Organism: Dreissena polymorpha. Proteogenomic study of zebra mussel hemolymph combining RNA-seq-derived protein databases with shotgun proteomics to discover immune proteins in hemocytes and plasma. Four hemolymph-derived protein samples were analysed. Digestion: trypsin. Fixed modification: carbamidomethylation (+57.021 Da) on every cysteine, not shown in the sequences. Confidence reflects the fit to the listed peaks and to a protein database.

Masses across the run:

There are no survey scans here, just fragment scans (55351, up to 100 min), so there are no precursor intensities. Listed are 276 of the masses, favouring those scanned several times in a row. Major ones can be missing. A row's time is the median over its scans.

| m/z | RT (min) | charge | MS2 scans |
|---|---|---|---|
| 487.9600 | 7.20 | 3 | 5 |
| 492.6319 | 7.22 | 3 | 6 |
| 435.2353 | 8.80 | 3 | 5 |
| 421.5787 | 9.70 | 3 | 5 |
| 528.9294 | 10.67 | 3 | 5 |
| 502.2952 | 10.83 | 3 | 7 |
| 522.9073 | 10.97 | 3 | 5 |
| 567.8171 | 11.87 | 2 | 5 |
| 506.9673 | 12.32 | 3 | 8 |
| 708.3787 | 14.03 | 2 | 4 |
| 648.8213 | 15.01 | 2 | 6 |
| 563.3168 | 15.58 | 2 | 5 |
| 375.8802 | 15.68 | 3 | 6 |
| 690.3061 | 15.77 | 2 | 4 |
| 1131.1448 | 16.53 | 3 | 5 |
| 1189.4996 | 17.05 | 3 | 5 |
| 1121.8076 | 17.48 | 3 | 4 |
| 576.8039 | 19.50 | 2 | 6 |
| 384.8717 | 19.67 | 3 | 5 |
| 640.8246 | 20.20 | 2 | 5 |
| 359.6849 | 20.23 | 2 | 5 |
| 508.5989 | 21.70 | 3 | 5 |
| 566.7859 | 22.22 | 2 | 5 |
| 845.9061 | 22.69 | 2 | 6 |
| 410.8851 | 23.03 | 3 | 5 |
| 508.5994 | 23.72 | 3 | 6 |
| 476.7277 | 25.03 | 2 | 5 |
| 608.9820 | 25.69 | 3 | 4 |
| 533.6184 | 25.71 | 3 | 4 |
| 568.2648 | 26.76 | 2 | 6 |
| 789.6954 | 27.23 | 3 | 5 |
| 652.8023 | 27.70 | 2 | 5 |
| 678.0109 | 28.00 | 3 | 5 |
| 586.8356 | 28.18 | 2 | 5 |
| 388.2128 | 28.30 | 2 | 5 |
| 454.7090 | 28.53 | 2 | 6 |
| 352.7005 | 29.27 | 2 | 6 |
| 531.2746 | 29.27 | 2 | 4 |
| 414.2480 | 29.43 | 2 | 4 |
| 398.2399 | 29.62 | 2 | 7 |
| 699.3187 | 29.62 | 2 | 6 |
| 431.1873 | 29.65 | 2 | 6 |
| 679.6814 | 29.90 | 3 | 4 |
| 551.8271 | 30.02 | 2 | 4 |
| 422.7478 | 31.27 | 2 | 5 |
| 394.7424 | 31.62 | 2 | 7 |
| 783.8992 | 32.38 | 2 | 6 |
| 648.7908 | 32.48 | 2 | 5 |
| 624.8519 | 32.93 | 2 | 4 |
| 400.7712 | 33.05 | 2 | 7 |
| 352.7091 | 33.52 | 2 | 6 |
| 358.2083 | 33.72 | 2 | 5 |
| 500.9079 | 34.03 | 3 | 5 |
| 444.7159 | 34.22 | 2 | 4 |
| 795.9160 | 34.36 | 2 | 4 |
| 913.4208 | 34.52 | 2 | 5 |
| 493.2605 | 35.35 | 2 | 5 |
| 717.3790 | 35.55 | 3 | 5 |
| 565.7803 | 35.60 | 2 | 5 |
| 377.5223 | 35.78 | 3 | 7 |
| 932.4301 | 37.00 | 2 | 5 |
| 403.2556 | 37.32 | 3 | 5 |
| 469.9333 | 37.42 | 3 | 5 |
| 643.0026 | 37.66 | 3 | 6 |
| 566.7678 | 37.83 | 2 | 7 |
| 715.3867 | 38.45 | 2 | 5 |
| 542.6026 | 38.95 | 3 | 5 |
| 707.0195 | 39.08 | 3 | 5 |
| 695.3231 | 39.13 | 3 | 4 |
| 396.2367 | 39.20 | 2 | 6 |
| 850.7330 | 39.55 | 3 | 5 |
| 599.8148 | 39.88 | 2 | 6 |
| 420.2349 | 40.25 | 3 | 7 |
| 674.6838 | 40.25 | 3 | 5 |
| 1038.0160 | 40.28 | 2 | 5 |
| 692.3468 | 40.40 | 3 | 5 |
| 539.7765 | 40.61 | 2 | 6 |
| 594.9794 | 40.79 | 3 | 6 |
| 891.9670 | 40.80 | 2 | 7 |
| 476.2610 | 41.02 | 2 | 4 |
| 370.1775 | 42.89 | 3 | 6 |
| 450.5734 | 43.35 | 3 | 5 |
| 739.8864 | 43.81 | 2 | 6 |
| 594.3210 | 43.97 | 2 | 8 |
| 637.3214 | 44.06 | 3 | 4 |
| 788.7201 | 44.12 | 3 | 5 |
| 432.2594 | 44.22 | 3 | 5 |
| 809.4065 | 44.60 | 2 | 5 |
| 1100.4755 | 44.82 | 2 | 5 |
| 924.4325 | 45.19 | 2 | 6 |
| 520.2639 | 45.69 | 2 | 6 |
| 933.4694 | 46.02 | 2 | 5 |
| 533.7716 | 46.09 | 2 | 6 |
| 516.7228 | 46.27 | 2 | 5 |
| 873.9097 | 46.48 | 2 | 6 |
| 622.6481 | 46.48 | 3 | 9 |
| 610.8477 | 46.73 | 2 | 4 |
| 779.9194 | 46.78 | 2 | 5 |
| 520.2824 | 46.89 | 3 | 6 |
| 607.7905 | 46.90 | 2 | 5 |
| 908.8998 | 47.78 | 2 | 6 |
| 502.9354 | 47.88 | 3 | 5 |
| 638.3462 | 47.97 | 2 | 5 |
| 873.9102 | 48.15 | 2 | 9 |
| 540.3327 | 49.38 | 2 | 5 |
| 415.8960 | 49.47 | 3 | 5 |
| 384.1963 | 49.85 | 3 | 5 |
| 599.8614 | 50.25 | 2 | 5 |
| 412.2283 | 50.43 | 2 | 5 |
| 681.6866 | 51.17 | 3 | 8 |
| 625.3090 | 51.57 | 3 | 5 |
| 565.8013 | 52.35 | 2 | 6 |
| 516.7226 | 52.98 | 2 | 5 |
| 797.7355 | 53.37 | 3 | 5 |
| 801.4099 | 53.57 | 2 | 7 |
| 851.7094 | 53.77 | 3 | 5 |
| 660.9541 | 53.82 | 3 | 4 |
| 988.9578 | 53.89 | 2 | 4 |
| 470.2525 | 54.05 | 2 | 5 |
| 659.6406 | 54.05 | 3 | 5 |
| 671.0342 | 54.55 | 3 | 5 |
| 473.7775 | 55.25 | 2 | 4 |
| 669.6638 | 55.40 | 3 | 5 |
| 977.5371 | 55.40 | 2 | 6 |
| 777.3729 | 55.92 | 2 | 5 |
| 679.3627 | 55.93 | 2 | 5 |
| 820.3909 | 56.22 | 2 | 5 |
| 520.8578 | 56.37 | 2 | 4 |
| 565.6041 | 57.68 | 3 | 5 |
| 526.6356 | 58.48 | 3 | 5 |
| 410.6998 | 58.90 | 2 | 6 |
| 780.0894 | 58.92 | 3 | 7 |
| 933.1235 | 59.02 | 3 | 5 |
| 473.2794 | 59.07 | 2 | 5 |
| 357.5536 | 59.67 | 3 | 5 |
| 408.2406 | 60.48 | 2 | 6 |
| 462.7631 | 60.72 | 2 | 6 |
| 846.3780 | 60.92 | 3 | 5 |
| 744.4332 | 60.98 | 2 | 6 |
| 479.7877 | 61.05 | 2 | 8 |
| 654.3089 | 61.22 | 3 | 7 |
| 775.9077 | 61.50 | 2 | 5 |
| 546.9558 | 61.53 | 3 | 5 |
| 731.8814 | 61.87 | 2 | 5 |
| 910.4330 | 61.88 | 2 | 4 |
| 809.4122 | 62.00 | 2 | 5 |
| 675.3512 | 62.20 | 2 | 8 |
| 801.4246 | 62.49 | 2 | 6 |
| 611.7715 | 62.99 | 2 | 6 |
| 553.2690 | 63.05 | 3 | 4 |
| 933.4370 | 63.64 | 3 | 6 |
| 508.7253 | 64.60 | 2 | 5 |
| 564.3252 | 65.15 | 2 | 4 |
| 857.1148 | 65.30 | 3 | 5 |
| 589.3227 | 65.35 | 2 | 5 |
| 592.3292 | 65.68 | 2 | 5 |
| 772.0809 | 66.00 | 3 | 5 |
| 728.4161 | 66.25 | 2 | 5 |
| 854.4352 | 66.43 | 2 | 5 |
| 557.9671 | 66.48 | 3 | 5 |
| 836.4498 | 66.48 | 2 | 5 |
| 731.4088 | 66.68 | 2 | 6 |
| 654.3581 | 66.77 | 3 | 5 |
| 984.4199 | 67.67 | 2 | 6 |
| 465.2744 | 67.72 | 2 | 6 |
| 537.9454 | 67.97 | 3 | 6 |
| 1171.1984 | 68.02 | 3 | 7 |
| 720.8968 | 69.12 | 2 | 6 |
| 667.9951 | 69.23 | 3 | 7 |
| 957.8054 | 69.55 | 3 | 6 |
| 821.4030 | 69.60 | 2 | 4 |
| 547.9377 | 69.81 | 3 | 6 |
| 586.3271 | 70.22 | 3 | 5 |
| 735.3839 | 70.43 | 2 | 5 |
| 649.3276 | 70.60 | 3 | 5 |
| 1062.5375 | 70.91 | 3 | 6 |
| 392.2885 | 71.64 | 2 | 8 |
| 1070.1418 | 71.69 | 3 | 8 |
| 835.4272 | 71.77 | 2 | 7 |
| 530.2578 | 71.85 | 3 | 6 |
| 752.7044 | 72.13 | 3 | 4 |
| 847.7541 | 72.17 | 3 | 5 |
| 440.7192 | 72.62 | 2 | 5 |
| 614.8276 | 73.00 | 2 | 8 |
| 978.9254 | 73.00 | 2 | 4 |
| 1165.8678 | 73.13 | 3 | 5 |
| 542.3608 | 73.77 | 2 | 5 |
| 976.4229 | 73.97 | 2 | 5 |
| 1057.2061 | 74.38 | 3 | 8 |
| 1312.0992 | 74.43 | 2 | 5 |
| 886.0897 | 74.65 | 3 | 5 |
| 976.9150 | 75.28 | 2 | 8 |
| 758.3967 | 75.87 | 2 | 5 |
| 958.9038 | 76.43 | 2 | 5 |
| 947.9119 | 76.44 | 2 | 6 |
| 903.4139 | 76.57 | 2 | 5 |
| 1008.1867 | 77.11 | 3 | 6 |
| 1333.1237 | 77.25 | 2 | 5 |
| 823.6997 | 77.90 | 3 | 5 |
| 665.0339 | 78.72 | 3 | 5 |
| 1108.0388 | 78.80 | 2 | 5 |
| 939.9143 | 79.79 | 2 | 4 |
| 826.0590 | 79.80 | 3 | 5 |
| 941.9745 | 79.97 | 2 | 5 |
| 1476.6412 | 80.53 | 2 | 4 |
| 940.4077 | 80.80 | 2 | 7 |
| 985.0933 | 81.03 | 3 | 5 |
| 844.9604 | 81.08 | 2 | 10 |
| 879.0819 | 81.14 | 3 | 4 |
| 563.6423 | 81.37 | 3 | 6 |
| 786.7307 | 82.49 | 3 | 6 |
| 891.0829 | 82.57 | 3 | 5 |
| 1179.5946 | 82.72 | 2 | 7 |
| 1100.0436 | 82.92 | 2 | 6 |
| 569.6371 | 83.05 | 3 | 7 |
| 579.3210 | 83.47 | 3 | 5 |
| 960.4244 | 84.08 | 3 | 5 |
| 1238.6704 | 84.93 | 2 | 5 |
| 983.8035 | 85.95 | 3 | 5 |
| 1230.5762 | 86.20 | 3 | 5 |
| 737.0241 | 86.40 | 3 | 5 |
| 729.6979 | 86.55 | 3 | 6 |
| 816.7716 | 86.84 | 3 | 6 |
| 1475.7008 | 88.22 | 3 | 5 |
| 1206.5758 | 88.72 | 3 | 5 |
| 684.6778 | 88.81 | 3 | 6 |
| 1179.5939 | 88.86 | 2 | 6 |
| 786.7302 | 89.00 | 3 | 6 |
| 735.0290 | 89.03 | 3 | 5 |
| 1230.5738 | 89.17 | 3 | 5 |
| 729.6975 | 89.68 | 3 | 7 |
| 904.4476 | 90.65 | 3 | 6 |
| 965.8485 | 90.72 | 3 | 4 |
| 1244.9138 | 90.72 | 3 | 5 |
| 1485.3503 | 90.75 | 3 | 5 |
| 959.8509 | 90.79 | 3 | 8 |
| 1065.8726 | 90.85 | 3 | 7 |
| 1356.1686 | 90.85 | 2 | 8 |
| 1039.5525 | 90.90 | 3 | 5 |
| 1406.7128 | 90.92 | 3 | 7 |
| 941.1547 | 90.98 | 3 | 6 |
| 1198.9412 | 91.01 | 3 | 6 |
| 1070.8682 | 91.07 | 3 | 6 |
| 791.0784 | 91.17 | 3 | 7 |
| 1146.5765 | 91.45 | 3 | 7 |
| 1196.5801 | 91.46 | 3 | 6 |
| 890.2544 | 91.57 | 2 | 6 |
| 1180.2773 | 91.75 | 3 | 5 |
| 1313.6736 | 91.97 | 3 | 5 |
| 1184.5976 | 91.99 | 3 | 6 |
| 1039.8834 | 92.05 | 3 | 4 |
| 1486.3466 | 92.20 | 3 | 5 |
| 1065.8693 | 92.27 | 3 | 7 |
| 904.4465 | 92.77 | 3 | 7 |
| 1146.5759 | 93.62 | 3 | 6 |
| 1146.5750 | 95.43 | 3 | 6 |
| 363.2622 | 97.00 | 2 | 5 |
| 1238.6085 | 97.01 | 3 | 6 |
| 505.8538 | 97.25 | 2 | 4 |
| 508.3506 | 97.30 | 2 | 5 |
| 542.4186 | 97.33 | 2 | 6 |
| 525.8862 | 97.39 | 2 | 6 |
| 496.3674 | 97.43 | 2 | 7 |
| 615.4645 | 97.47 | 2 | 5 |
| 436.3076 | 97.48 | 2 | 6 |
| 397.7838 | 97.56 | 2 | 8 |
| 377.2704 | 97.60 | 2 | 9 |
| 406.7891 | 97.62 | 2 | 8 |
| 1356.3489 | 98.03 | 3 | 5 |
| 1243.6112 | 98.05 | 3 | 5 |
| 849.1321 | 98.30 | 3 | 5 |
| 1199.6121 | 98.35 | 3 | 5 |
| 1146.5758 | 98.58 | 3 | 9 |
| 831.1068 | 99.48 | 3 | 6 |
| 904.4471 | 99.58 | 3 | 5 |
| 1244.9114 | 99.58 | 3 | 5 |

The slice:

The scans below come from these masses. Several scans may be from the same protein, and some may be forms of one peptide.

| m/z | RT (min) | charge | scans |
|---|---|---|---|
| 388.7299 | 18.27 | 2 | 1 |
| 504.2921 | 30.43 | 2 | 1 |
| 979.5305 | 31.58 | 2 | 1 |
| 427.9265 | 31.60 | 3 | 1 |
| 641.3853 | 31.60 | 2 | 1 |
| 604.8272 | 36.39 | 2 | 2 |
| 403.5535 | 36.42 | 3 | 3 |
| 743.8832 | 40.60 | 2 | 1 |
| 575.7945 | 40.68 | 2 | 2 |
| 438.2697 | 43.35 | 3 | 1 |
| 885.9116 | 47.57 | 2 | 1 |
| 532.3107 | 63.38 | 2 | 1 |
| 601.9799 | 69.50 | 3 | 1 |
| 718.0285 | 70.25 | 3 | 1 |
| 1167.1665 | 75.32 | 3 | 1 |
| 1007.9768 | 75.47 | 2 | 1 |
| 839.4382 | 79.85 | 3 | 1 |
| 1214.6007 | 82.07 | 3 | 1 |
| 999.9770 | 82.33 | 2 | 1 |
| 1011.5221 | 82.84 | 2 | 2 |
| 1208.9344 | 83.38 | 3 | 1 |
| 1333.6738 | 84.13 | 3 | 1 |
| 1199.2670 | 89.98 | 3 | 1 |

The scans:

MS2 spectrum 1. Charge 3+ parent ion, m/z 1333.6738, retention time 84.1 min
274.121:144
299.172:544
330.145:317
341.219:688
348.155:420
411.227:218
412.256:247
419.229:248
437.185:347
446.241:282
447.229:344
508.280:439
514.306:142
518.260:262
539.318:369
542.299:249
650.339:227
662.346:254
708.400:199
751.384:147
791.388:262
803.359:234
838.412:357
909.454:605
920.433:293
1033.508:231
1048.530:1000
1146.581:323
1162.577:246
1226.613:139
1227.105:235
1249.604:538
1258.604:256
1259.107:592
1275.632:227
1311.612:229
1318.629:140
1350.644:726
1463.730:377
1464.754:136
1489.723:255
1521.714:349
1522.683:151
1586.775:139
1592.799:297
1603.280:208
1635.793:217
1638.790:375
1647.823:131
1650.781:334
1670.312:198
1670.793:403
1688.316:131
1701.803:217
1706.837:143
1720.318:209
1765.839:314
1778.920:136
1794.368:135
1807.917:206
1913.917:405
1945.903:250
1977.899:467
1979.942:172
Matched peaks:
| m/z | ion |
|---|---|
| 662.346 | y5 |
| 791.388 | y6 |
| 920.433 | y7 |
| 1033.508 | y8 |
| 1146.581 | y9 |
| 1275.632 | y10 |
| 1650.781 | y13 |
| 1765.839 | y14 |
| 1977.899 | y16 |
| 1258.604 | y21^2 |
| 1521.714 | y25^2 |
| 1670.793 | y28^2 |
| 1720.318 | y29^2 |
| 341.219 | b3 |
| 412.256 | b4 |
| 1226.613 | y21-CH4SO^2 |
| 1249.604 | y21-H2O^2 |
| 1638.790 | y28-CH4SO^2 |
| 1688.316 | y29-CH4SO^2 |
| 542.299 | b5-NH3 |
| 1464.754 | b13-H2O |
| 299.172 | NLA internal |
| 446.241 | NLAF internal |
| 539.318 | PALEK internal |
| 1227.105 | y21-CH4SO^2+i |
| 1259.107 | y21^2+i |
Match: LNLAFVANLFN(+0.98)TYPALEKPDDM(+15.99)EVELIEETREEK with an M+1 precursor - 0.80; else LNLAFVAN(+0.98)LFNTYPALEKPDDM(+15.99)EVELIEETREEK with an M+1 precursor - 0.10

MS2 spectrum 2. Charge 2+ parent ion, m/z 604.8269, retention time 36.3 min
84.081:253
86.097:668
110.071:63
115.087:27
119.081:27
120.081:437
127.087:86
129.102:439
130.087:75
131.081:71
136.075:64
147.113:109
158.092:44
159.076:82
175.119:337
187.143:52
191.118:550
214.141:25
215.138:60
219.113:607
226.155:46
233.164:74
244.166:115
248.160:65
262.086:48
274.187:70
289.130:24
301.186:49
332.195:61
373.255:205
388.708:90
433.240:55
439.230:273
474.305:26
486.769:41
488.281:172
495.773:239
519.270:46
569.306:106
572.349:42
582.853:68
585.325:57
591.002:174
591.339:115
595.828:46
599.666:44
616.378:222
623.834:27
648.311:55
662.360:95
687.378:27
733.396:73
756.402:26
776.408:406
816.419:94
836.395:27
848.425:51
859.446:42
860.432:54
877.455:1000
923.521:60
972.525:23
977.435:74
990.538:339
Matched peaks:
| m/z | ion |
|---|---|
| 175.119 | y1 |
| 274.187 | y2 |
| 373.255 | y3 |
| 488.281 | y4 |
| 616.378 | y5 |
| 776.408 | y6 |
| 388.708 | y6^2 |
| 877.455 | y7 |
| 439.230 | y7^2 |
| 990.538 | y8 |
| 495.773 | y8^2 |
| 569.306 | y9^2 |
| 219.113 | b2 |
| 332.195 | b3 |
| 433.240 | b4 |
| 836.395 | b7 |
| 158.092 | y1-NH3 |
| 859.446 | y7-H2O |
| 860.432 | y7-NH3 |
| 972.525 | y8-H2O |
| 486.769 | y8-H2O^2 |
| 191.118 | a2 |
| 187.143 | IT-CO internal |
| 215.138 | IT internal |
| 262.086 | TC internal |
| 289.130 | CK internal |
| 84.081 | immonium K-NH3 |
| 86.097 | immonium L/I |
| 120.081 | immonium F |
Match: AFITCKDVVR - 0.99

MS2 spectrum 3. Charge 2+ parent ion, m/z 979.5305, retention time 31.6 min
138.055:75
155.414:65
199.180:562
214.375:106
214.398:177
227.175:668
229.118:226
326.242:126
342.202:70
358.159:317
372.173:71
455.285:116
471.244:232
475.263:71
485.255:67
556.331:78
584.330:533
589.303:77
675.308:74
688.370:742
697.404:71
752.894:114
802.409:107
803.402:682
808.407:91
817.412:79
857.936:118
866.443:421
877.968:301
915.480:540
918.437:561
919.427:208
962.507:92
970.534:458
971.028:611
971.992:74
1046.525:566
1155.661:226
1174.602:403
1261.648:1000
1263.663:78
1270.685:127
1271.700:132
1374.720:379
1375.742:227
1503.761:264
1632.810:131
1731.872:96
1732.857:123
Matched peaks:
| m/z | ion |
|---|---|
| 1261.648 | y9 |
| 1374.720 | y10 |
| 229.118 | b2 |
| 342.202 | b3 |
| 471.244 | b4 |
| 584.330 | b5 |
| 697.404 | b6 |
| 970.534 | b8 |
| 556.331 | a5 |
| 971.028 | prec-NH3^2 |
| 372.173 | ELE internal |
| 485.255 | ELEL internal |
Match: VELELLCLRSWDRLR - 0.40

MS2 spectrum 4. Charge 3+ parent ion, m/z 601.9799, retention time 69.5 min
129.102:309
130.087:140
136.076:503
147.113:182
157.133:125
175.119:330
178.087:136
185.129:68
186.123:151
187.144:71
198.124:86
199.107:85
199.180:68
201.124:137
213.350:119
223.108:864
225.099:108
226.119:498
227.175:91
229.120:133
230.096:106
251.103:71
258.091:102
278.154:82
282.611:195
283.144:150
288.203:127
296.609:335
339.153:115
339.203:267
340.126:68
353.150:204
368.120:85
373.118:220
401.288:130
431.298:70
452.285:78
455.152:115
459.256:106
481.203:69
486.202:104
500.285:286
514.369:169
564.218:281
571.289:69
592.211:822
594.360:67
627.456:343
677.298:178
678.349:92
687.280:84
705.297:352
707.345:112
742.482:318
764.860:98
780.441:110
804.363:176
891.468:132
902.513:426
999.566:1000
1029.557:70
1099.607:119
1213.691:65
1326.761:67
Matched peaks:
| m/z | ion |
|---|---|
| 175.119 | y1 |
| 288.203 | y2 |
| 401.288 | y3 |
| 514.369 | y4 |
| 627.456 | y5 |
| 742.482 | y6 |
| 902.513 | y7 |
| 999.566 | y8 |
| 500.285 | y8^2 |
| 225.099 | b2 |
| 340.126 | b3 |
| 455.152 | b4 |
| 592.211 | b5 |
| 296.609 | b5^2 |
| 705.297 | b6 |
| 353.150 | b6^2 |
| 804.363 | b7 |
| 687.280 | b6-H2O |
| 564.218 | a5 |
| 677.298 | a6 |
| 199.180 | LL-CO internal |
| 201.124 | DL-CO internal |
| 227.175 | LL internal |
| 229.120 | DL internal |
| 230.096 | PC-CO internal |
| 258.091 | PC internal |
| 368.120 | HDD internal |
| 373.118 | PCD internal |
| 481.203 | DDHL internal |
| 486.202 | PCDL internal |
Match: SHDDHLVPCDLLLLR with an M+1 precursor - 0.99

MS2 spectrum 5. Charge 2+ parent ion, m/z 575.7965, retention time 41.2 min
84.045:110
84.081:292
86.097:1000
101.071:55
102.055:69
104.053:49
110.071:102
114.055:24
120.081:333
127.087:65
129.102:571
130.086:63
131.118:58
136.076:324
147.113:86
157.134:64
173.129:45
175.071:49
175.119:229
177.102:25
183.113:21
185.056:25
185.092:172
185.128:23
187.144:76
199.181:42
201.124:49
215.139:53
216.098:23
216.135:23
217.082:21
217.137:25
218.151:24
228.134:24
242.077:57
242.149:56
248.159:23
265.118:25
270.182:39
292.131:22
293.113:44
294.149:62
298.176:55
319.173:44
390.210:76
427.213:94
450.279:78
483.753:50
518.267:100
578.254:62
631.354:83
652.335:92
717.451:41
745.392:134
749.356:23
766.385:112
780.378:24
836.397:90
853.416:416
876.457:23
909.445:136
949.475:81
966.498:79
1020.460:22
Matched peaks:
| m/z | ion |
|---|---|
| 175.119 | y1 |
| 450.279 | y3 |
| 652.335 | y5 |
| 766.385 | y6 |
| 853.416 | y7 |
| 427.213 | y7^2 |
| 966.498 | y8 |
| 483.753 | y8^2 |
| 114.055 | b1 |
| 185.092 | b2 |
| 298.176 | b3 |
| 749.356 | y6-NH3 |
| 836.397 | y7-NH3 |
| 949.475 | y8-NH3 |
| 270.182 | a3 |
| 157.134 | AL-CO internal |
| 173.129 | LS-CO internal |
| 183.113 | LS-H2O internal |
| 185.128 | AL internal |
| 201.124 | LS internal |
| 84.081 | immonium K-NH3 |
| 86.097 | immonium L/I |
| 120.081 | immonium F |
Match: (+42.01)-AALSNSDKFR - 0.99

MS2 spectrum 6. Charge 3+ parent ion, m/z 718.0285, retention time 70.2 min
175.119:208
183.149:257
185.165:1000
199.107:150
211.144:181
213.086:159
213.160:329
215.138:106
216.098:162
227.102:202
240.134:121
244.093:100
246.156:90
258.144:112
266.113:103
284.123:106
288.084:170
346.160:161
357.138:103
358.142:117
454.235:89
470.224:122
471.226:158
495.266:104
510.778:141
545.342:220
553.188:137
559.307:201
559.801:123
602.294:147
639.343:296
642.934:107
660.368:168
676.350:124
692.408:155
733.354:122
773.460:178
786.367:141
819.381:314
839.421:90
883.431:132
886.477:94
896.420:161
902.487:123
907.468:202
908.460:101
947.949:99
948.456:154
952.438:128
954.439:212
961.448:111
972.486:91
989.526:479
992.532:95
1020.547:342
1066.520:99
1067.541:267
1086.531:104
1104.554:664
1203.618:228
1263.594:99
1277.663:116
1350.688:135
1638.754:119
Matched peaks:
| m/z | ion |
|---|---|
| 346.160 | y3 |
| 907.468 | b7 |
| 454.235 | b7^2 |
| 1020.547 | b8 |
| 510.778 | b8^2 |
| 559.307 | b9^2 |
Match: HLLREEELPPFISEDPET with an M+1 precursor - 0.60

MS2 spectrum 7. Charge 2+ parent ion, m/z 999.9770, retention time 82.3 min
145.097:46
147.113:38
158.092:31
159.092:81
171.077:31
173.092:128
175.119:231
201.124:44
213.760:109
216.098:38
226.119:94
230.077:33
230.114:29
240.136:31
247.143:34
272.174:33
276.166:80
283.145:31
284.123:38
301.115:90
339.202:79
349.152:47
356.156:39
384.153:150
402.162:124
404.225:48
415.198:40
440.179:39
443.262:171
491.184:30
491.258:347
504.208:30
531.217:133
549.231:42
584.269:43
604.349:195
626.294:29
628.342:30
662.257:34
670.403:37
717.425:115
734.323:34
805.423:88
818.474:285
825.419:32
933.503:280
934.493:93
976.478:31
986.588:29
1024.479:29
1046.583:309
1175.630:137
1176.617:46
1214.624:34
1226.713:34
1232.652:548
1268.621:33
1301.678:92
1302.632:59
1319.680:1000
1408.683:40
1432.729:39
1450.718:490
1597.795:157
Matched peaks:
| m/z | ion |
|---|---|
| 175.119 | y1 |
| 276.166 | y2 |
| 404.225 | y3 |
| 491.258 | y4 |
| 604.349 | y5 |
| 717.425 | y6 |
| 818.474 | y7 |
| 933.503 | y8 |
| 1046.583 | y9 |
| 1175.630 | y10 |
| 1232.652 | y11 |
| 1319.680 | y12 |
| 1450.718 | y13 |
| 1597.795 | y14 |
| 173.092 | b2 |
| 230.114 | b3 |
| 402.162 | b5 |
| 549.231 | b6 |
| 158.092 | y1-NH3 |
| 1301.678 | y12-H2O |
| 384.153 | b5-H2O |
| 531.217 | b6-H2O |
| 662.257 | b7-H2O |
| 145.097 | a2 |
| 201.124 | LS internal |
| 216.098 | SQ internal |
| 230.077 | GGD internal |
| 301.115 | AGGD internal |
Match: TAGGDFMSGELDTLLSQTR - 0.99

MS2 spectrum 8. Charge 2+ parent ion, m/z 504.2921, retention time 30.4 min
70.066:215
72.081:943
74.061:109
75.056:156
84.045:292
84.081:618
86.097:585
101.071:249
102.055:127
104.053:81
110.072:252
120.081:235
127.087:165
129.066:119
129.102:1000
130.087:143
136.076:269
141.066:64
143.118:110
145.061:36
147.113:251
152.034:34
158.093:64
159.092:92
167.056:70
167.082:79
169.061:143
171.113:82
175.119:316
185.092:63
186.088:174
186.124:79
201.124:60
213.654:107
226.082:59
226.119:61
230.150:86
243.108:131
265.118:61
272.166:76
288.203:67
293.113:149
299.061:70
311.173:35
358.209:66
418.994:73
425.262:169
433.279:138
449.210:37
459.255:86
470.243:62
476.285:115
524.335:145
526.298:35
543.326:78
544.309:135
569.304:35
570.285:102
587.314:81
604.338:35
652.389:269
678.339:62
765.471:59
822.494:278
Matched peaks:
| m/z | ion |
|---|---|
| 175.119 | y1 |
| 288.203 | y2 |
| 425.262 | y3 |
| 524.335 | y4 |
| 652.389 | y5 |
| 765.471 | y6 |
| 822.494 | y7 |
| 186.088 | b2 |
| 243.108 | b3 |
| 169.061 | b2-NH3 |
| 226.082 | b3-NH3 |
| 158.093 | a2 |
| 72.081 | immonium V |
| 84.045 | immonium Q-NH3 |
| 86.097 | immonium L/I |
| 101.071 | immonium Q |
| 110.072 | immonium H |
Match: GQGIQVHLR - 0.99

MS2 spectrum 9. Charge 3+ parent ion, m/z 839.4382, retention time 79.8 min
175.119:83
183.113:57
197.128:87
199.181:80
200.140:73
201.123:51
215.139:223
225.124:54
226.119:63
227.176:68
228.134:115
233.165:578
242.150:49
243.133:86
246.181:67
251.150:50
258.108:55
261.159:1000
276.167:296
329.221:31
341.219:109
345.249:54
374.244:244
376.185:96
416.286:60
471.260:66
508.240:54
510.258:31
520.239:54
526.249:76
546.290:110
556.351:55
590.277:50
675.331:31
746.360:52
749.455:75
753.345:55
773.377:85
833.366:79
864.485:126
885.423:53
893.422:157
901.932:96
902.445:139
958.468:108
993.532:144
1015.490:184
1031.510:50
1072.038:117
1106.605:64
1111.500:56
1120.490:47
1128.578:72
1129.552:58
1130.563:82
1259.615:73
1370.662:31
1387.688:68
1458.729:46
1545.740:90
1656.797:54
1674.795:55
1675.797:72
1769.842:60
Matched peaks:
| m/z | ion |
|---|---|
| 376.185 | y3 |
| 546.290 | y5 |
| 675.331 | y6 |
| 746.360 | y7 |
| 1031.510 | y9 |
| 1130.563 | y10 |
| 1259.615 | y11 |
| 1387.688 | y12 |
| 1458.729 | y13 |
| 1545.740 | y14 |
| 773.377 | y14^2 |
| 1674.795 | y15 |
| 901.932 | y16^2 |
| 958.468 | y17^2 |
| 1015.490 | y18^2 |
| 1072.038 | y19^2 |
| 261.159 | b2 |
| 374.244 | b3 |
| 1128.578 | b20^2 |
| 471.260 | y4-H2O |
| 1370.662 | y12-NH3 |
| 1656.797 | y15-H2O |
| 893.422 | y16-NH3^2 |
| 233.165 | a2 |
| 199.181 | LL-CO internal |
| 200.140 | LN-CO internal |
| 227.176 | LL internal |
| 228.134 | LN internal |
| 242.150 | LQ internal |
| 258.108 | QE internal |
| 341.219 | LLN internal |
| 1675.797 | y15+i |
Match: LFLLNLQESAQEVERAEGLDNK - 0.99

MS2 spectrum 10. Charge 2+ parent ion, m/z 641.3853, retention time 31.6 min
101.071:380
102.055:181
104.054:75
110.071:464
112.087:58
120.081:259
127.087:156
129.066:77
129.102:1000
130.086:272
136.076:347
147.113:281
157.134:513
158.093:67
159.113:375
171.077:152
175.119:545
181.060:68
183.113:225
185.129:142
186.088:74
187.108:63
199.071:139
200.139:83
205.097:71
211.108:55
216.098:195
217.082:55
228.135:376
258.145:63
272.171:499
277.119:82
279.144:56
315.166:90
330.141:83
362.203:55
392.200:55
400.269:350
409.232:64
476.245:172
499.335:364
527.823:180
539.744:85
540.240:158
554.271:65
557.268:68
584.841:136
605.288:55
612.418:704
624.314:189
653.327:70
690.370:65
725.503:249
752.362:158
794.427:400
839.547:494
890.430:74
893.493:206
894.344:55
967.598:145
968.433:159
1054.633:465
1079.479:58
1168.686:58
Matched peaks:
| m/z | ion |
|---|---|
| 175.119 | y1 |
| 272.171 | y2 |
| 400.269 | y3 |
| 499.335 | y4 |
| 612.418 | y5 |
| 725.503 | y6 |
| 839.547 | y7 |
| 967.598 | y8 |
| 1054.633 | y9 |
| 527.823 | y9^2 |
| 1168.686 | y10 |
| 584.841 | y10^2 |
| 228.135 | b2 |
| 315.166 | b3 |
| 557.268 | b5 |
| 158.093 | y1-NH3 |
| 211.108 | b2-NH3 |
| 540.240 | b5-NH3 |
| 653.327 | b6-NH3 |
| 200.139 | a2 |
| 330.141 | NSQ internal |
| 101.071 | immonium Q |
| 112.087 | immonium R-NH3 |
Match: INSQNIIVKPR - 0.99

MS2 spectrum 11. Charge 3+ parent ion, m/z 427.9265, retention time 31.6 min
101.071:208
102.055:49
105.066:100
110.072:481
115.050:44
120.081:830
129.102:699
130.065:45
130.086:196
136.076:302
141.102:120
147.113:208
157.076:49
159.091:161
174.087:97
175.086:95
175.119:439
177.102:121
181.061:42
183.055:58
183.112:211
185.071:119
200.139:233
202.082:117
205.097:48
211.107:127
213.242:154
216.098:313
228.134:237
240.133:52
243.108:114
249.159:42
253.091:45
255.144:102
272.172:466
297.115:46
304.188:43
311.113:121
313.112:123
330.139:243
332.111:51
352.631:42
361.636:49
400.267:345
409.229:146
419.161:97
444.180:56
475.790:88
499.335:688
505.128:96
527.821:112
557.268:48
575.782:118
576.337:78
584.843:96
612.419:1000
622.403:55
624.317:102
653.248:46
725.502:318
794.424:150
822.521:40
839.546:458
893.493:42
The same neutral mass as scan 10, in a different charge state and at about the same time. The peaks in common include that scan's y2, y3, y4, y5, y6, y7, y9^2 and y10^2.
Matched peaks:
| m/z | ion |
|---|---|
| 175.119 | y1 |
| 272.172 | y2 |
| 400.267 | y3 |
| 499.335 | y4 |
| 612.419 | y5 |
| 725.502 | y6 |
| 839.546 | y7 |
| 527.821 | y9^2 |
| 584.843 | y10^2 |
| 228.134 | b2 |
| 557.268 | b5 |
| 255.144 | y2-NH3 |
| 822.521 | y7-NH3 |
| 475.790 | y8-NH3^2 |
| 211.107 | b2-NH3 |
| 200.139 | a2 |
| 174.087 | NS-CO internal |
| 202.082 | NS internal |
| 216.098 | SQ internal |
| 243.108 | QN internal |
| 330.139 | NSQ internal |
| 101.071 | immonium Q |
Match: INSQNIIVKPR - 0.99

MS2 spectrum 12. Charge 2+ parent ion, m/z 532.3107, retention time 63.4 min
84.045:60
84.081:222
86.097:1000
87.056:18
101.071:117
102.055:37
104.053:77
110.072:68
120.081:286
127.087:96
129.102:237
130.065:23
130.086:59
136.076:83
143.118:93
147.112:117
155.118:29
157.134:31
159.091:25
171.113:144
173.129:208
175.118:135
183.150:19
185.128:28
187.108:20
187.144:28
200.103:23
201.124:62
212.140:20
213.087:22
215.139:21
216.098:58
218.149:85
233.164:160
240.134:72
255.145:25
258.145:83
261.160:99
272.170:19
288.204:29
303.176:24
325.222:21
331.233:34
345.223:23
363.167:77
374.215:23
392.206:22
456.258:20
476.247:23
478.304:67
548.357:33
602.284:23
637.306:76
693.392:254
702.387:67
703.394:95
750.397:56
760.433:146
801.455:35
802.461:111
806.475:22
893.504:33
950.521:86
Matched peaks:
| m/z | ion |
|---|---|
| 147.112 | y1 |
| 218.149 | y2 |
| 331.233 | y3 |
| 478.304 | y4 |
| 693.392 | y6 |
| 806.475 | y7 |
| 893.504 | y8 |
| 950.521 | y9 |
| 171.113 | b2 |
| 258.145 | b3 |
| 129.102 | y1-H2O |
| 130.086 | y1-NH3 |
| 201.124 | y2-NH3 |
| 240.134 | b3-H2O |
| 143.118 | a2 |
| 157.134 | LA-CO internal |
| 185.128 | LA internal |
| 216.098 | SQ internal |
| 233.164 | FL-CO internal |
| 261.160 | FL internal |
| 363.167 | SQF internal |
| 476.247 | ISQF internal |
| 84.045 | immonium Q-NH3 |
| 84.081 | immonium K-NH3 |
| 86.097 | immonium L/I |
| 101.071 | immonium Q |
| 120.081 | immonium F |
Match: LGSISQFLAK - 0.99

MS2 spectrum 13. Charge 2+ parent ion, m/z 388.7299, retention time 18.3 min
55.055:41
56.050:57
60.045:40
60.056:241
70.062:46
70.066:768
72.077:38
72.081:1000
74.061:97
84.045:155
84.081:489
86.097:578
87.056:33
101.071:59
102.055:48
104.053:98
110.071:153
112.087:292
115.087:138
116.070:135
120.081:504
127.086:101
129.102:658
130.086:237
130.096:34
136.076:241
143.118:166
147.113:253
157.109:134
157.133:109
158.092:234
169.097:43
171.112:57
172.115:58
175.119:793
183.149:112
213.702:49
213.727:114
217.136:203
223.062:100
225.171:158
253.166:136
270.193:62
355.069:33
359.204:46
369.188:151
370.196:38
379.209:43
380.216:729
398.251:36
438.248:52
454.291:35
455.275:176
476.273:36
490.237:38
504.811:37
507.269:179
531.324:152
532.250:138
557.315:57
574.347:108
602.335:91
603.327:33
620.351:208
Matched peaks: -
Match: unassigned

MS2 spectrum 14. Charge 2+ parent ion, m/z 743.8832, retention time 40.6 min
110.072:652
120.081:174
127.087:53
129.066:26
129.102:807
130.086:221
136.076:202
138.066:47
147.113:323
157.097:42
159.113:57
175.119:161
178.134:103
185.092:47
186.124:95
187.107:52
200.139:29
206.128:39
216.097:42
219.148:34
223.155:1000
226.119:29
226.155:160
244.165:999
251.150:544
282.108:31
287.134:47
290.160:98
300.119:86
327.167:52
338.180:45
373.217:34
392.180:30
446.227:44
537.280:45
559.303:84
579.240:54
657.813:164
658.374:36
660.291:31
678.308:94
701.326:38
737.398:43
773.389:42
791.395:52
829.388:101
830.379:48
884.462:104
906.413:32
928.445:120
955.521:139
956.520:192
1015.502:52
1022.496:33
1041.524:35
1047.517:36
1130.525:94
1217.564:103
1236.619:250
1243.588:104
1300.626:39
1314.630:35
Matched peaks:
| m/z | ion |
|---|---|
| 147.113 | y1 |
| 244.165 | y2 |
| 446.227 | y4 |
| 559.303 | y5 |
| 658.374 | y6 |
| 1236.619 | y11 |
| 251.150 | b2 |
| 338.180 | b3 |
| 537.280 | b5 |
| 829.388 | b7 |
| 928.445 | b8 |
| 1041.524 | b9 |
| 1243.588 | b11 |
| 129.102 | y1-H2O |
| 130.086 | y1-NH3 |
| 226.155 | y2-H2O |
| 223.155 | a2 |
| 216.097 | SQ internal |
| 282.108 | SDP-H2O internal |
| 287.134 | SQA internal |
| 300.119 | SDP internal |
| 392.180 | YEV internal |
| 110.072 | immonium H |
| 136.076 | immonium Y |
Match: HISQAYEVLSDPK - 0.99

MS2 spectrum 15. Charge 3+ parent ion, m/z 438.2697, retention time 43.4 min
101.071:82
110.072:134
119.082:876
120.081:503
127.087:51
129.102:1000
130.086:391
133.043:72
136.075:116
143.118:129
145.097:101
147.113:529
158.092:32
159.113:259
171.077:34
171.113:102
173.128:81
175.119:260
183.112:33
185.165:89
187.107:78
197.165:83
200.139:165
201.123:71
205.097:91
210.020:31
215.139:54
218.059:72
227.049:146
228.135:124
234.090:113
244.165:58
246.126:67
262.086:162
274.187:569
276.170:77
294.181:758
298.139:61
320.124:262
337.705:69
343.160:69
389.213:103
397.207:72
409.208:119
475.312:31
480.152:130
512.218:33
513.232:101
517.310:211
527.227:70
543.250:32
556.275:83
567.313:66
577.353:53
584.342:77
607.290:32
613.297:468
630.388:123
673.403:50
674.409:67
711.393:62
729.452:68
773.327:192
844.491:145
Matched peaks:
| m/z | ion |
|---|---|
| 175.119 | y1 |
| 274.187 | y2 |
| 389.213 | y3 |
| 517.310 | y4 |
| 630.388 | y5 |
| 729.452 | y6 |
| 844.491 | y7 |
| 584.342 | b5 |
| 158.092 | y1-NH3 |
| 567.313 | b5-NH3 |
Match: KINIDVIKDVR - 0.99

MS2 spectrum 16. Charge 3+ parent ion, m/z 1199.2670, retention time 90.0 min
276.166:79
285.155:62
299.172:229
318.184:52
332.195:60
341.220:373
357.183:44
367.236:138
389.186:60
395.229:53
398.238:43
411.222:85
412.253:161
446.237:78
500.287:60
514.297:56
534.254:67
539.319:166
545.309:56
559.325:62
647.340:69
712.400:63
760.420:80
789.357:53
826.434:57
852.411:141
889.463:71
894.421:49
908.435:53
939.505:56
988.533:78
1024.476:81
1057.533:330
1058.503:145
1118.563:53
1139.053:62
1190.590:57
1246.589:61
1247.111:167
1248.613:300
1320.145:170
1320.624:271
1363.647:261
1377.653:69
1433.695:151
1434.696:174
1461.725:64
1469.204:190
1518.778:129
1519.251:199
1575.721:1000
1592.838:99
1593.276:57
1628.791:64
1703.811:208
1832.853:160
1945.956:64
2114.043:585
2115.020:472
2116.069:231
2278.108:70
Matched peaks:
| m/z | ion |
|---|---|
| 276.166 | y2 |
| 534.254 | y4 |
| 647.340 | y5 |
| 760.420 | y6 |
| 889.463 | y7 |
| 988.533 | y8 |
| 1248.613 | y10 |
| 1363.647 | y11 |
| 1575.721 | y13 |
| 1703.811 | y14 |
| 852.411 | y14^2 |
| 1832.853 | y15 |
| 1945.956 | y16 |
| 2114.043 | y18 |
| 1057.533 | y18^2 |
| 1139.053 | y19^2 |
| 1246.589 | y21^2 |
| 1320.145 | y22^2 |
| 1433.695 | y24^2 |
| 1469.204 | y25^2 |
| 341.220 | b3 |
| 412.253 | b4 |
| 559.325 | b5 |
| 908.435 | y15-NH3^2 |
| 395.229 | b4-NH3 |
| 712.400 | b7-NH3 |
| 826.434 | b8-NH3 |
| 285.155 | VAN internal |
| 299.172 | NLA internal |
| 318.184 | AFV internal |
| 332.195 | LAF internal |
| 398.238 | VANL internal |
| 411.222 | PALE internal |
| 446.237 | NLAF internal |
| 539.319 | PALEK internal |
Match: LNLAFVANLFNTYPALEKPDDMEVELIEETR with an M+1 precursor - 0.35; else LNLAFVANLFN(+0.98)TYPALEKPDDMEVELIEETR - 0.15; else LNLAFVAN(+0.98)LFNTYPALEKPDDMEVELIEETR - 0.05

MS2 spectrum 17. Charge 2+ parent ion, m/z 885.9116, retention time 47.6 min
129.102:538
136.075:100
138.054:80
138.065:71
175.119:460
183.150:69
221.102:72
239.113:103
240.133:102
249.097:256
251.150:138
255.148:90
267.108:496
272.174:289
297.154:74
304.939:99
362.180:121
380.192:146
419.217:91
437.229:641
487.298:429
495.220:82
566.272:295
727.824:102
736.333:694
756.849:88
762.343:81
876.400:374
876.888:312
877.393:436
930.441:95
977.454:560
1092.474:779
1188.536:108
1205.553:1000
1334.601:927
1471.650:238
Matched peaks:
| m/z | ion |
|---|---|
| 175.119 | y1 |
| 487.298 | y4 |
| 876.400 | y7 |
| 977.454 | y8 |
| 1092.474 | y9 |
| 1205.553 | y10 |
| 1334.601 | y11 |
| 1471.650 | y12 |
| 736.333 | y12^2 |
| 437.229 | b3 |
| 566.272 | b4 |
| 1188.536 | y10-NH3 |
| 727.824 | y12-NH3^2 |
| 419.217 | b3-H2O |
| 272.174 | a2 |
| 877.393 | prec-NH3^2 |
| 239.113 | HE-CO internal |
| 249.097 | HE-H2O internal |
| 251.150 | LH internal |
| 267.108 | HE internal |
| 362.180 | LHE-H2O internal |
| 380.192 | LHE internal |
| 495.220 | HEID internal |
Match: WLHEIDTNCDVVNR - 0.99

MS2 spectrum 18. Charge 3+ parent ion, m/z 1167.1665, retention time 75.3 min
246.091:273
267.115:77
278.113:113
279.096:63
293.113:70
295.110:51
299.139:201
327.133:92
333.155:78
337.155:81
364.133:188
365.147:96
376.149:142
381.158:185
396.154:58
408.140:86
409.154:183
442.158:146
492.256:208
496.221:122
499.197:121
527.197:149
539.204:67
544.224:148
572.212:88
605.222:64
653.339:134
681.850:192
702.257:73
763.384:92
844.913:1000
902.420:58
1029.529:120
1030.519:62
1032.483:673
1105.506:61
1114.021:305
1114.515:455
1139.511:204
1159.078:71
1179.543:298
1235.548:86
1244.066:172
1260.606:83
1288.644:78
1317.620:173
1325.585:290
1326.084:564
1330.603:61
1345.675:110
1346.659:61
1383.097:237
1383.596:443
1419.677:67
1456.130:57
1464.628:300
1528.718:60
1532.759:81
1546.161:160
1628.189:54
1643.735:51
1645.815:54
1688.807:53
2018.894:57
Matched peaks: -
Match: unassigned

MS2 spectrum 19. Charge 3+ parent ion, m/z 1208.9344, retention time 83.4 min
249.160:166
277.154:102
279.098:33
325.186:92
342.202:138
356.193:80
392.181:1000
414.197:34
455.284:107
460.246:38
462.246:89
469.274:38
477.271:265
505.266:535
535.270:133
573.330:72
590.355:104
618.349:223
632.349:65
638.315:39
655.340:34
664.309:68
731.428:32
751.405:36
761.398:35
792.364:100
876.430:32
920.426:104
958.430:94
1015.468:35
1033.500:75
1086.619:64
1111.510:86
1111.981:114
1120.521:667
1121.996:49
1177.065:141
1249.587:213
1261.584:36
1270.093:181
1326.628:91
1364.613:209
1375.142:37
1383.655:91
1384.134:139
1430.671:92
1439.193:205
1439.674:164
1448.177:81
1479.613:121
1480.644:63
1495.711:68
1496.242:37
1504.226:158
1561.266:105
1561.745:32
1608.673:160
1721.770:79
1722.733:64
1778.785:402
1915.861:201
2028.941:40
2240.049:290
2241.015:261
Matched peaks:
| m/z | ion |
|---|---|
| 535.270 | y4 |
| 664.309 | y5 |
| 792.364 | y6 |
| 920.426 | y7 |
| 1033.500 | y8 |
| 1249.587 | y10 |
| 1364.613 | y11 |
| 1608.673 | y13 |
| 1721.770 | y14 |
| 1778.785 | y15 |
| 1915.861 | y16 |
| 958.430 | y16^2 |
| 2028.941 | y17 |
| 2240.049 | y19 |
| 1177.065 | y20^2 |
| 1270.093 | y22^2 |
| 1326.628 | y23^2 |
| 1383.655 | y24^2 |
| 1504.226 | y26^2 |
| 277.154 | b2 |
| 392.181 | b3 |
| 505.266 | b4 |
| 618.349 | b5 |
| 731.428 | b6 |
| 1086.619 | b9 |
| 1111.510 | y19-H2O^2 |
| 1261.584 | y22-NH3^2 |
| 1375.142 | y24-NH3^2 |
| 1439.193 | y25-NH3^2 |
| 1495.711 | y26-NH3^2 |
| 249.160 | a2 |
| 477.271 | a4 |
| 590.355 | a5 |
| 279.098 | YD internal |
| 325.186 | IPN internal |
| 342.202 | DII internal |
| 356.193 | IQN internal |
| 414.197 | NLGE internal |
| 455.284 | DIII internal |
| 462.246 | PNLH internal |
| 469.274 | IIQN internal |
| 632.349 | PNLHGI internal |
Match: LYDIIIQNLGEIPNLHGIEDDESLQQEMQTR - 0.99

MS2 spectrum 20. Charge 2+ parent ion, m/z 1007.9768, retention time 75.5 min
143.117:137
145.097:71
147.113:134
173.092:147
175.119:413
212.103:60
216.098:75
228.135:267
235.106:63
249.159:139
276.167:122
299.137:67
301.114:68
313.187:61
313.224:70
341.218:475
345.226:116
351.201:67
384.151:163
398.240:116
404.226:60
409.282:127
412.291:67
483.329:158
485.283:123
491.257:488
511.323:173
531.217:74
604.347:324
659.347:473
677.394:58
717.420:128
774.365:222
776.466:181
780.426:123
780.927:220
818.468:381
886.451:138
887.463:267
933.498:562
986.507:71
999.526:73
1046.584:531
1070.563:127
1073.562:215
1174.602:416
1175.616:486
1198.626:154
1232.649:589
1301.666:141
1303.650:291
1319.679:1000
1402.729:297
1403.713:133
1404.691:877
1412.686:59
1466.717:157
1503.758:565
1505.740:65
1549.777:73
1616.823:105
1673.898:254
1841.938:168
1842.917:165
Against scan 7, the neutral mass is about 16.00 Da heavier. Shared peaks include scan 7's y5, y6, y7, y8, y9, y10, y11 and y12. Moved by the same mass: that scan's y13 to 1466.717.
Matched peaks:
| m/z | ion |
|---|---|
| 175.119 | y1 |
| 276.167 | y2 |
| 404.226 | y3 |
| 491.257 | y4 |
| 604.347 | y5 |
| 717.420 | y6 |
| 818.468 | y7 |
| 933.498 | y8 |
| 1046.584 | y9 |
| 1175.616 | y10 |
| 1232.649 | y11 |
| 1319.679 | y12 |
| 1466.717 | y13 |
| 173.092 | b2 |
| 1301.666 | y12-H2O |
| 1549.777 | y14-CH4SO |
| 212.103 | b3-H2O |
| 384.151 | b5-H2O |
| 531.217 | b6-H2O |
| 145.097 | a2 |
| 216.098 | SQ internal |
| 301.114 | AGGD internal |
Match: TAGGDFM(+15.99)SGELDTLLSQTR - 0.99

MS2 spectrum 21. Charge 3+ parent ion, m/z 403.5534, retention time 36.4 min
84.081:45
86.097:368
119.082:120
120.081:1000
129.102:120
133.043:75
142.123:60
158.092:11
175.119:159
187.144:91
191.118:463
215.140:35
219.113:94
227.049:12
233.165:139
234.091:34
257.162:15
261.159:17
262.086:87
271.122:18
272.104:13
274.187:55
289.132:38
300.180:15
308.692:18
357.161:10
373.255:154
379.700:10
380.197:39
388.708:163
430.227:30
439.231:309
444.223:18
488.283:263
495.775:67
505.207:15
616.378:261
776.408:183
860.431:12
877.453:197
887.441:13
The same neutral mass as scan 2, at another charge and at about the same time. Recurring here: scan 2's y3, y4, y5, y6, y6^2, y7, y7^2 and y8^2.
Matched peaks:
| m/z | ion |
|---|---|
| 175.119 | y1 |
| 274.187 | y2 |
| 373.255 | y3 |
| 488.283 | y4 |
| 616.378 | y5 |
| 308.692 | y5^2 |
| 776.408 | y6 |
| 388.708 | y6^2 |
| 877.453 | y7 |
| 439.231 | y7^2 |
| 495.775 | y8^2 |
| 219.113 | b2 |
| 158.092 | y1-NH3 |
| 257.162 | y2-NH3 |
| 300.180 | y5-NH3^2 |
| 379.700 | y6-H2O^2 |
| 380.197 | y6-NH3^2 |
| 860.431 | y7-NH3 |
| 430.227 | y7-H2O^2 |
| 191.118 | a2 |
| 187.144 | IT-CO internal |
| 215.140 | IT internal |
| 233.165 | FI-CO internal |
| 234.091 | TC-CO internal |
| 261.159 | FI internal |
| 262.086 | TC internal |
| 289.132 | CK internal |
| 505.207 | TCKD internal |
| 84.081 | immonium K-NH3 |
| 86.097 | immonium L/I |
| 120.081 | immonium F |
| 133.043 | immonium C(cam) |
Match: AFITCKDVVR - 0.99

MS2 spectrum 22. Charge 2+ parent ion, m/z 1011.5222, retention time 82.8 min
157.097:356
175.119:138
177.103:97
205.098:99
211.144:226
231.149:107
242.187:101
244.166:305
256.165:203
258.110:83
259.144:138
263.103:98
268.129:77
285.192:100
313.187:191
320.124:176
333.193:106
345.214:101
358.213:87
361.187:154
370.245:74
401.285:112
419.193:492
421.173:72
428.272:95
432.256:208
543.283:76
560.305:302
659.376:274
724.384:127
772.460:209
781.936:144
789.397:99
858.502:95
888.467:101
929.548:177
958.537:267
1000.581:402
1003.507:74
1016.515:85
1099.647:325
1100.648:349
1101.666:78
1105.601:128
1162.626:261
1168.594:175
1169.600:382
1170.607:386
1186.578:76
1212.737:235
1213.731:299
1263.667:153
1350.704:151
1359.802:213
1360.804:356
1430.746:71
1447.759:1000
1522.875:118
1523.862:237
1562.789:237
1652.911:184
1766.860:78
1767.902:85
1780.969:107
Matched peaks:
| m/z | ion |
|---|---|
| 244.166 | y2 |
| 345.214 | y3 |
| 560.305 | y5 |
| 659.376 | y6 |
| 772.460 | y7 |
| 958.537 | y8 |
| 1105.601 | y9 |
| 1162.626 | y10 |
| 1263.667 | y11 |
| 1350.704 | y12 |
| 1447.759 | y13 |
| 724.384 | y13^2 |
| 1562.789 | y14 |
| 1766.860 | y16 |
| 157.097 | b2 |
| 256.165 | b3 |
| 313.187 | b4 |
| 543.283 | y5-NH3 |
| 1430.746 | y13-NH3 |
| 285.192 | a4 |
| 320.124 | GFD internal |
| 419.193 | VGFD internal |
Match: GVVGFDPSTGFWLVQSTPK - 0.99
Likely interfering peptide: LKQEYFLVAATLQDIIR, charge 2, m/z 1011.07; its peaks: y1 175.119, b2 242.187, b3 370.245, y3 401.285, y7 858.502, y9 1000.581, y10 1099.647, y11 1212.737, y12 1359.802

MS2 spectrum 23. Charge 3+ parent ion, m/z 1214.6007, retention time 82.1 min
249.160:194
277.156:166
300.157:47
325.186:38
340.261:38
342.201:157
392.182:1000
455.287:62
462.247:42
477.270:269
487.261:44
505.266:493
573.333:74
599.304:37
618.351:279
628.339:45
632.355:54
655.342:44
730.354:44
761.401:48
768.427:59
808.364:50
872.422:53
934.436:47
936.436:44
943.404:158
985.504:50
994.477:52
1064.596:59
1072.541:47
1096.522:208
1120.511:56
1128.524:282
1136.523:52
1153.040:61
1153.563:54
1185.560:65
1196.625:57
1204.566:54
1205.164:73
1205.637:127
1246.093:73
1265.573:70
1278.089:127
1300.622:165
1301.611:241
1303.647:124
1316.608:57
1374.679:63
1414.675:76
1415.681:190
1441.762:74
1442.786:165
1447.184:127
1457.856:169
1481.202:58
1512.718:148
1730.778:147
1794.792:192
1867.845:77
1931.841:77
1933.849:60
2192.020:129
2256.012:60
Matched peaks:
| m/z | ion |
|---|---|
| 808.364 | y6 |
| 1136.523 | y9 |
| 1265.573 | y10 |
| 1794.792 | y15 |
| 1931.841 | y16 |
| 2256.012 | y19 |
| 1128.524 | y19^2 |
| 1278.089 | y22^2 |
| 277.156 | b2 |
| 392.182 | b3 |
| 505.266 | b4 |
| 618.351 | b5 |
| 872.422 | y7-CH4SO |
| 985.504 | y8-CH4SO |
| 1072.541 | y9-CH4SO |
| 1316.608 | y11-CH4SO |
| 1730.778 | y15-CH4SO |
| 1867.845 | y16-CH4SO |
| 2192.020 | y19-CH4SO |
| 1096.522 | y19-CH4SO^2 |
| 1246.093 | y22-CH4SO^2 |
| 1447.184 | y25-NH3^2 |
| 487.261 | b4-H2O |
| 249.160 | a2 |
| 477.270 | a4 |
| 300.157 | LGE internal |
| 325.186 | IPN internal |
| 340.261 | III internal |
| 342.201 | DII internal |
| 455.287 | DIII internal |
| 462.247 | PNLH internal |
| 632.355 | PNLHGI internal |
Match: LYDIIIQNLGEIPNLHGIEDDESLQQEM(+15.99)QTR with an M+1 precursor - 0.50; else LYDIIIQN(+0.98)LGEIPNLHGIEDDESLQQEM(+15.99)QTR - 0.30; else LYDIIIQ(+0.98)NLGEIPNLHGIEDDESLQQEM(+15.99)QTR - 0.10
Deamidation and a 13C precursor both add about 1 Da.

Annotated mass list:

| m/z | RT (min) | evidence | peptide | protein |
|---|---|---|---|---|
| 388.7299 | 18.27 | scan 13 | unassigned | - |
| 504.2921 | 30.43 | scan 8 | GQGIQVHLR | Uncharacterized protein (A0A9D4RFG4) |
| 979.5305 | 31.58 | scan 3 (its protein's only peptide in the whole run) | VELELLCLRSWDRLR (only a guess) | Uncharacterized protein (A0A9D4RNA2), if the peptide is right (rests on one peptide) |
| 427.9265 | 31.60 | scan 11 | INSQNIIVKPR | Speckle targeted PIP5K1A-regulated poly(A) polymerase (A0A9D4K4Y5) |
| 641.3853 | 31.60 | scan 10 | INSQNIIVKPR | Speckle targeted PIP5K1A-regulated poly(A) polymerase (A0A9D4K4Y5) |
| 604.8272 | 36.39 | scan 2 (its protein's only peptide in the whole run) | AFITCKDVVR | Uncharacterized protein (A0A9D4RXI0) (rests on one peptide) |
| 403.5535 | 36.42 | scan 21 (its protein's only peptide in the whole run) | AFITCKDVVR | Uncharacterized protein (A0A9D4RXI0) (rests on one peptide) |
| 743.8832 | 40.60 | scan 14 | HISQAYEVLSDPK | Uncharacterized protein (A0A9D4RFG4) |
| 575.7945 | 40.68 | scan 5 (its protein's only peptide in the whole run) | (+42.01)-AALSNSDKFR | Peroxisomal ATPase PEX6 (A0A9D4KS26) (rests on one peptide) |
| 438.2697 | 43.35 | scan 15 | KINIDVIKDVR | Signal recognition particle subunit SRP68 (A0A9D4RC41) |
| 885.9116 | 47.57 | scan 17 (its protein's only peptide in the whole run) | WLHEIDTNCDVVNR | Ras-related protein Rab-35 (A0A9D4N7V3) (rests on one peptide) |
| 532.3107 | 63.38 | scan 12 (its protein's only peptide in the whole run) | LGSISQFLAK | RNA helicase (A0A9D4EGF5) (rests on one peptide) |
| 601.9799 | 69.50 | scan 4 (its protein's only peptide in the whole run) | SHDDHLVPCDLLLLR with an M+1 precursor | Manganese-transporting ATPase 13A1 (A0A9D4FAB4) (rests on one peptide) |
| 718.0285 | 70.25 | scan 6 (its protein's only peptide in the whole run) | HLLREEELPPFISEDPET with an M+1 precursor (uncertain) | J domain-containing protein (A0A9D4DT80), if the peptide is right (rests on one peptide) |
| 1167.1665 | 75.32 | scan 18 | unassigned | - |
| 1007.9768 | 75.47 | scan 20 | TAGGDFM(+15.99)SGELDTLLSQTR | Signal recognition particle subunit SRP68 (A0A9D4RC41) |
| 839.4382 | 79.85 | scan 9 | LFLLNLQESAQEVERAEGLDNK | Signal recognition particle subunit SRP68 (A0A9D4RC41) |
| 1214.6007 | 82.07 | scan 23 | LYDIIIQNLGEIPNLHGIEDDESLQQEM(+15.99)QTR with an M+1 precursor (uncertain) | Signal recognition particle subunit SRP68 (A0A9D4RC41) |
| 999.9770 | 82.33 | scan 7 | TAGGDFMSGELDTLLSQTR | Signal recognition particle subunit SRP68 (A0A9D4RC41) |
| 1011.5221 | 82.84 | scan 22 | GVVGFDPSTGFWLVQSTPK | Uncharacterized protein (A0A9D4F4T3) |
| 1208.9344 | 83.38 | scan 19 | LYDIIIQNLGEIPNLHGIEDDESLQQEMQTR | Signal recognition particle subunit SRP68 (A0A9D4RC41) |
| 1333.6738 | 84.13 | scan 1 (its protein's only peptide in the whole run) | LNLAFVANLFN(+0.98)TYPALEKPDDM(+15.99)EVELIEETREEK with an M+1 precursor (uncertain) | Uncharacterized protein (A0A9D4RXI0) (rests on one peptide) |
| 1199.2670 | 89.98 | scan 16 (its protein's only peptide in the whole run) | LNLAFVANLFNTYPALEKPDDMEVELIEETR with an M+1 precursor (only a guess) | Uncharacterized protein (A0A9D4RXI0), if the peptide is right (rests on one peptide) |

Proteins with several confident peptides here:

- Scans 1, 2 and 21: 2 peptides of Uncharacterized protein (DPMN_006176, A0A9D4RXI0). These scans cover residues 12-21 and 26-59 of its 77 residues. Scan 16 may belong here too.
- Scans 7, 9, 15, 19, 20 and 23: 4 peptides of Signal recognition particle subunit SRP68 (DPMN_025743, A0A9D4RC41). These scans cover residues 37-47, 191-209, 235-256 and 350-380 of its 554 residues.
- Scans 8 and 14: 2 peptides of Uncharacterized protein (DPMN_029416, A0A9D4RFG4). These scans cover residues 47-59 and 159-167 of its 404 residues.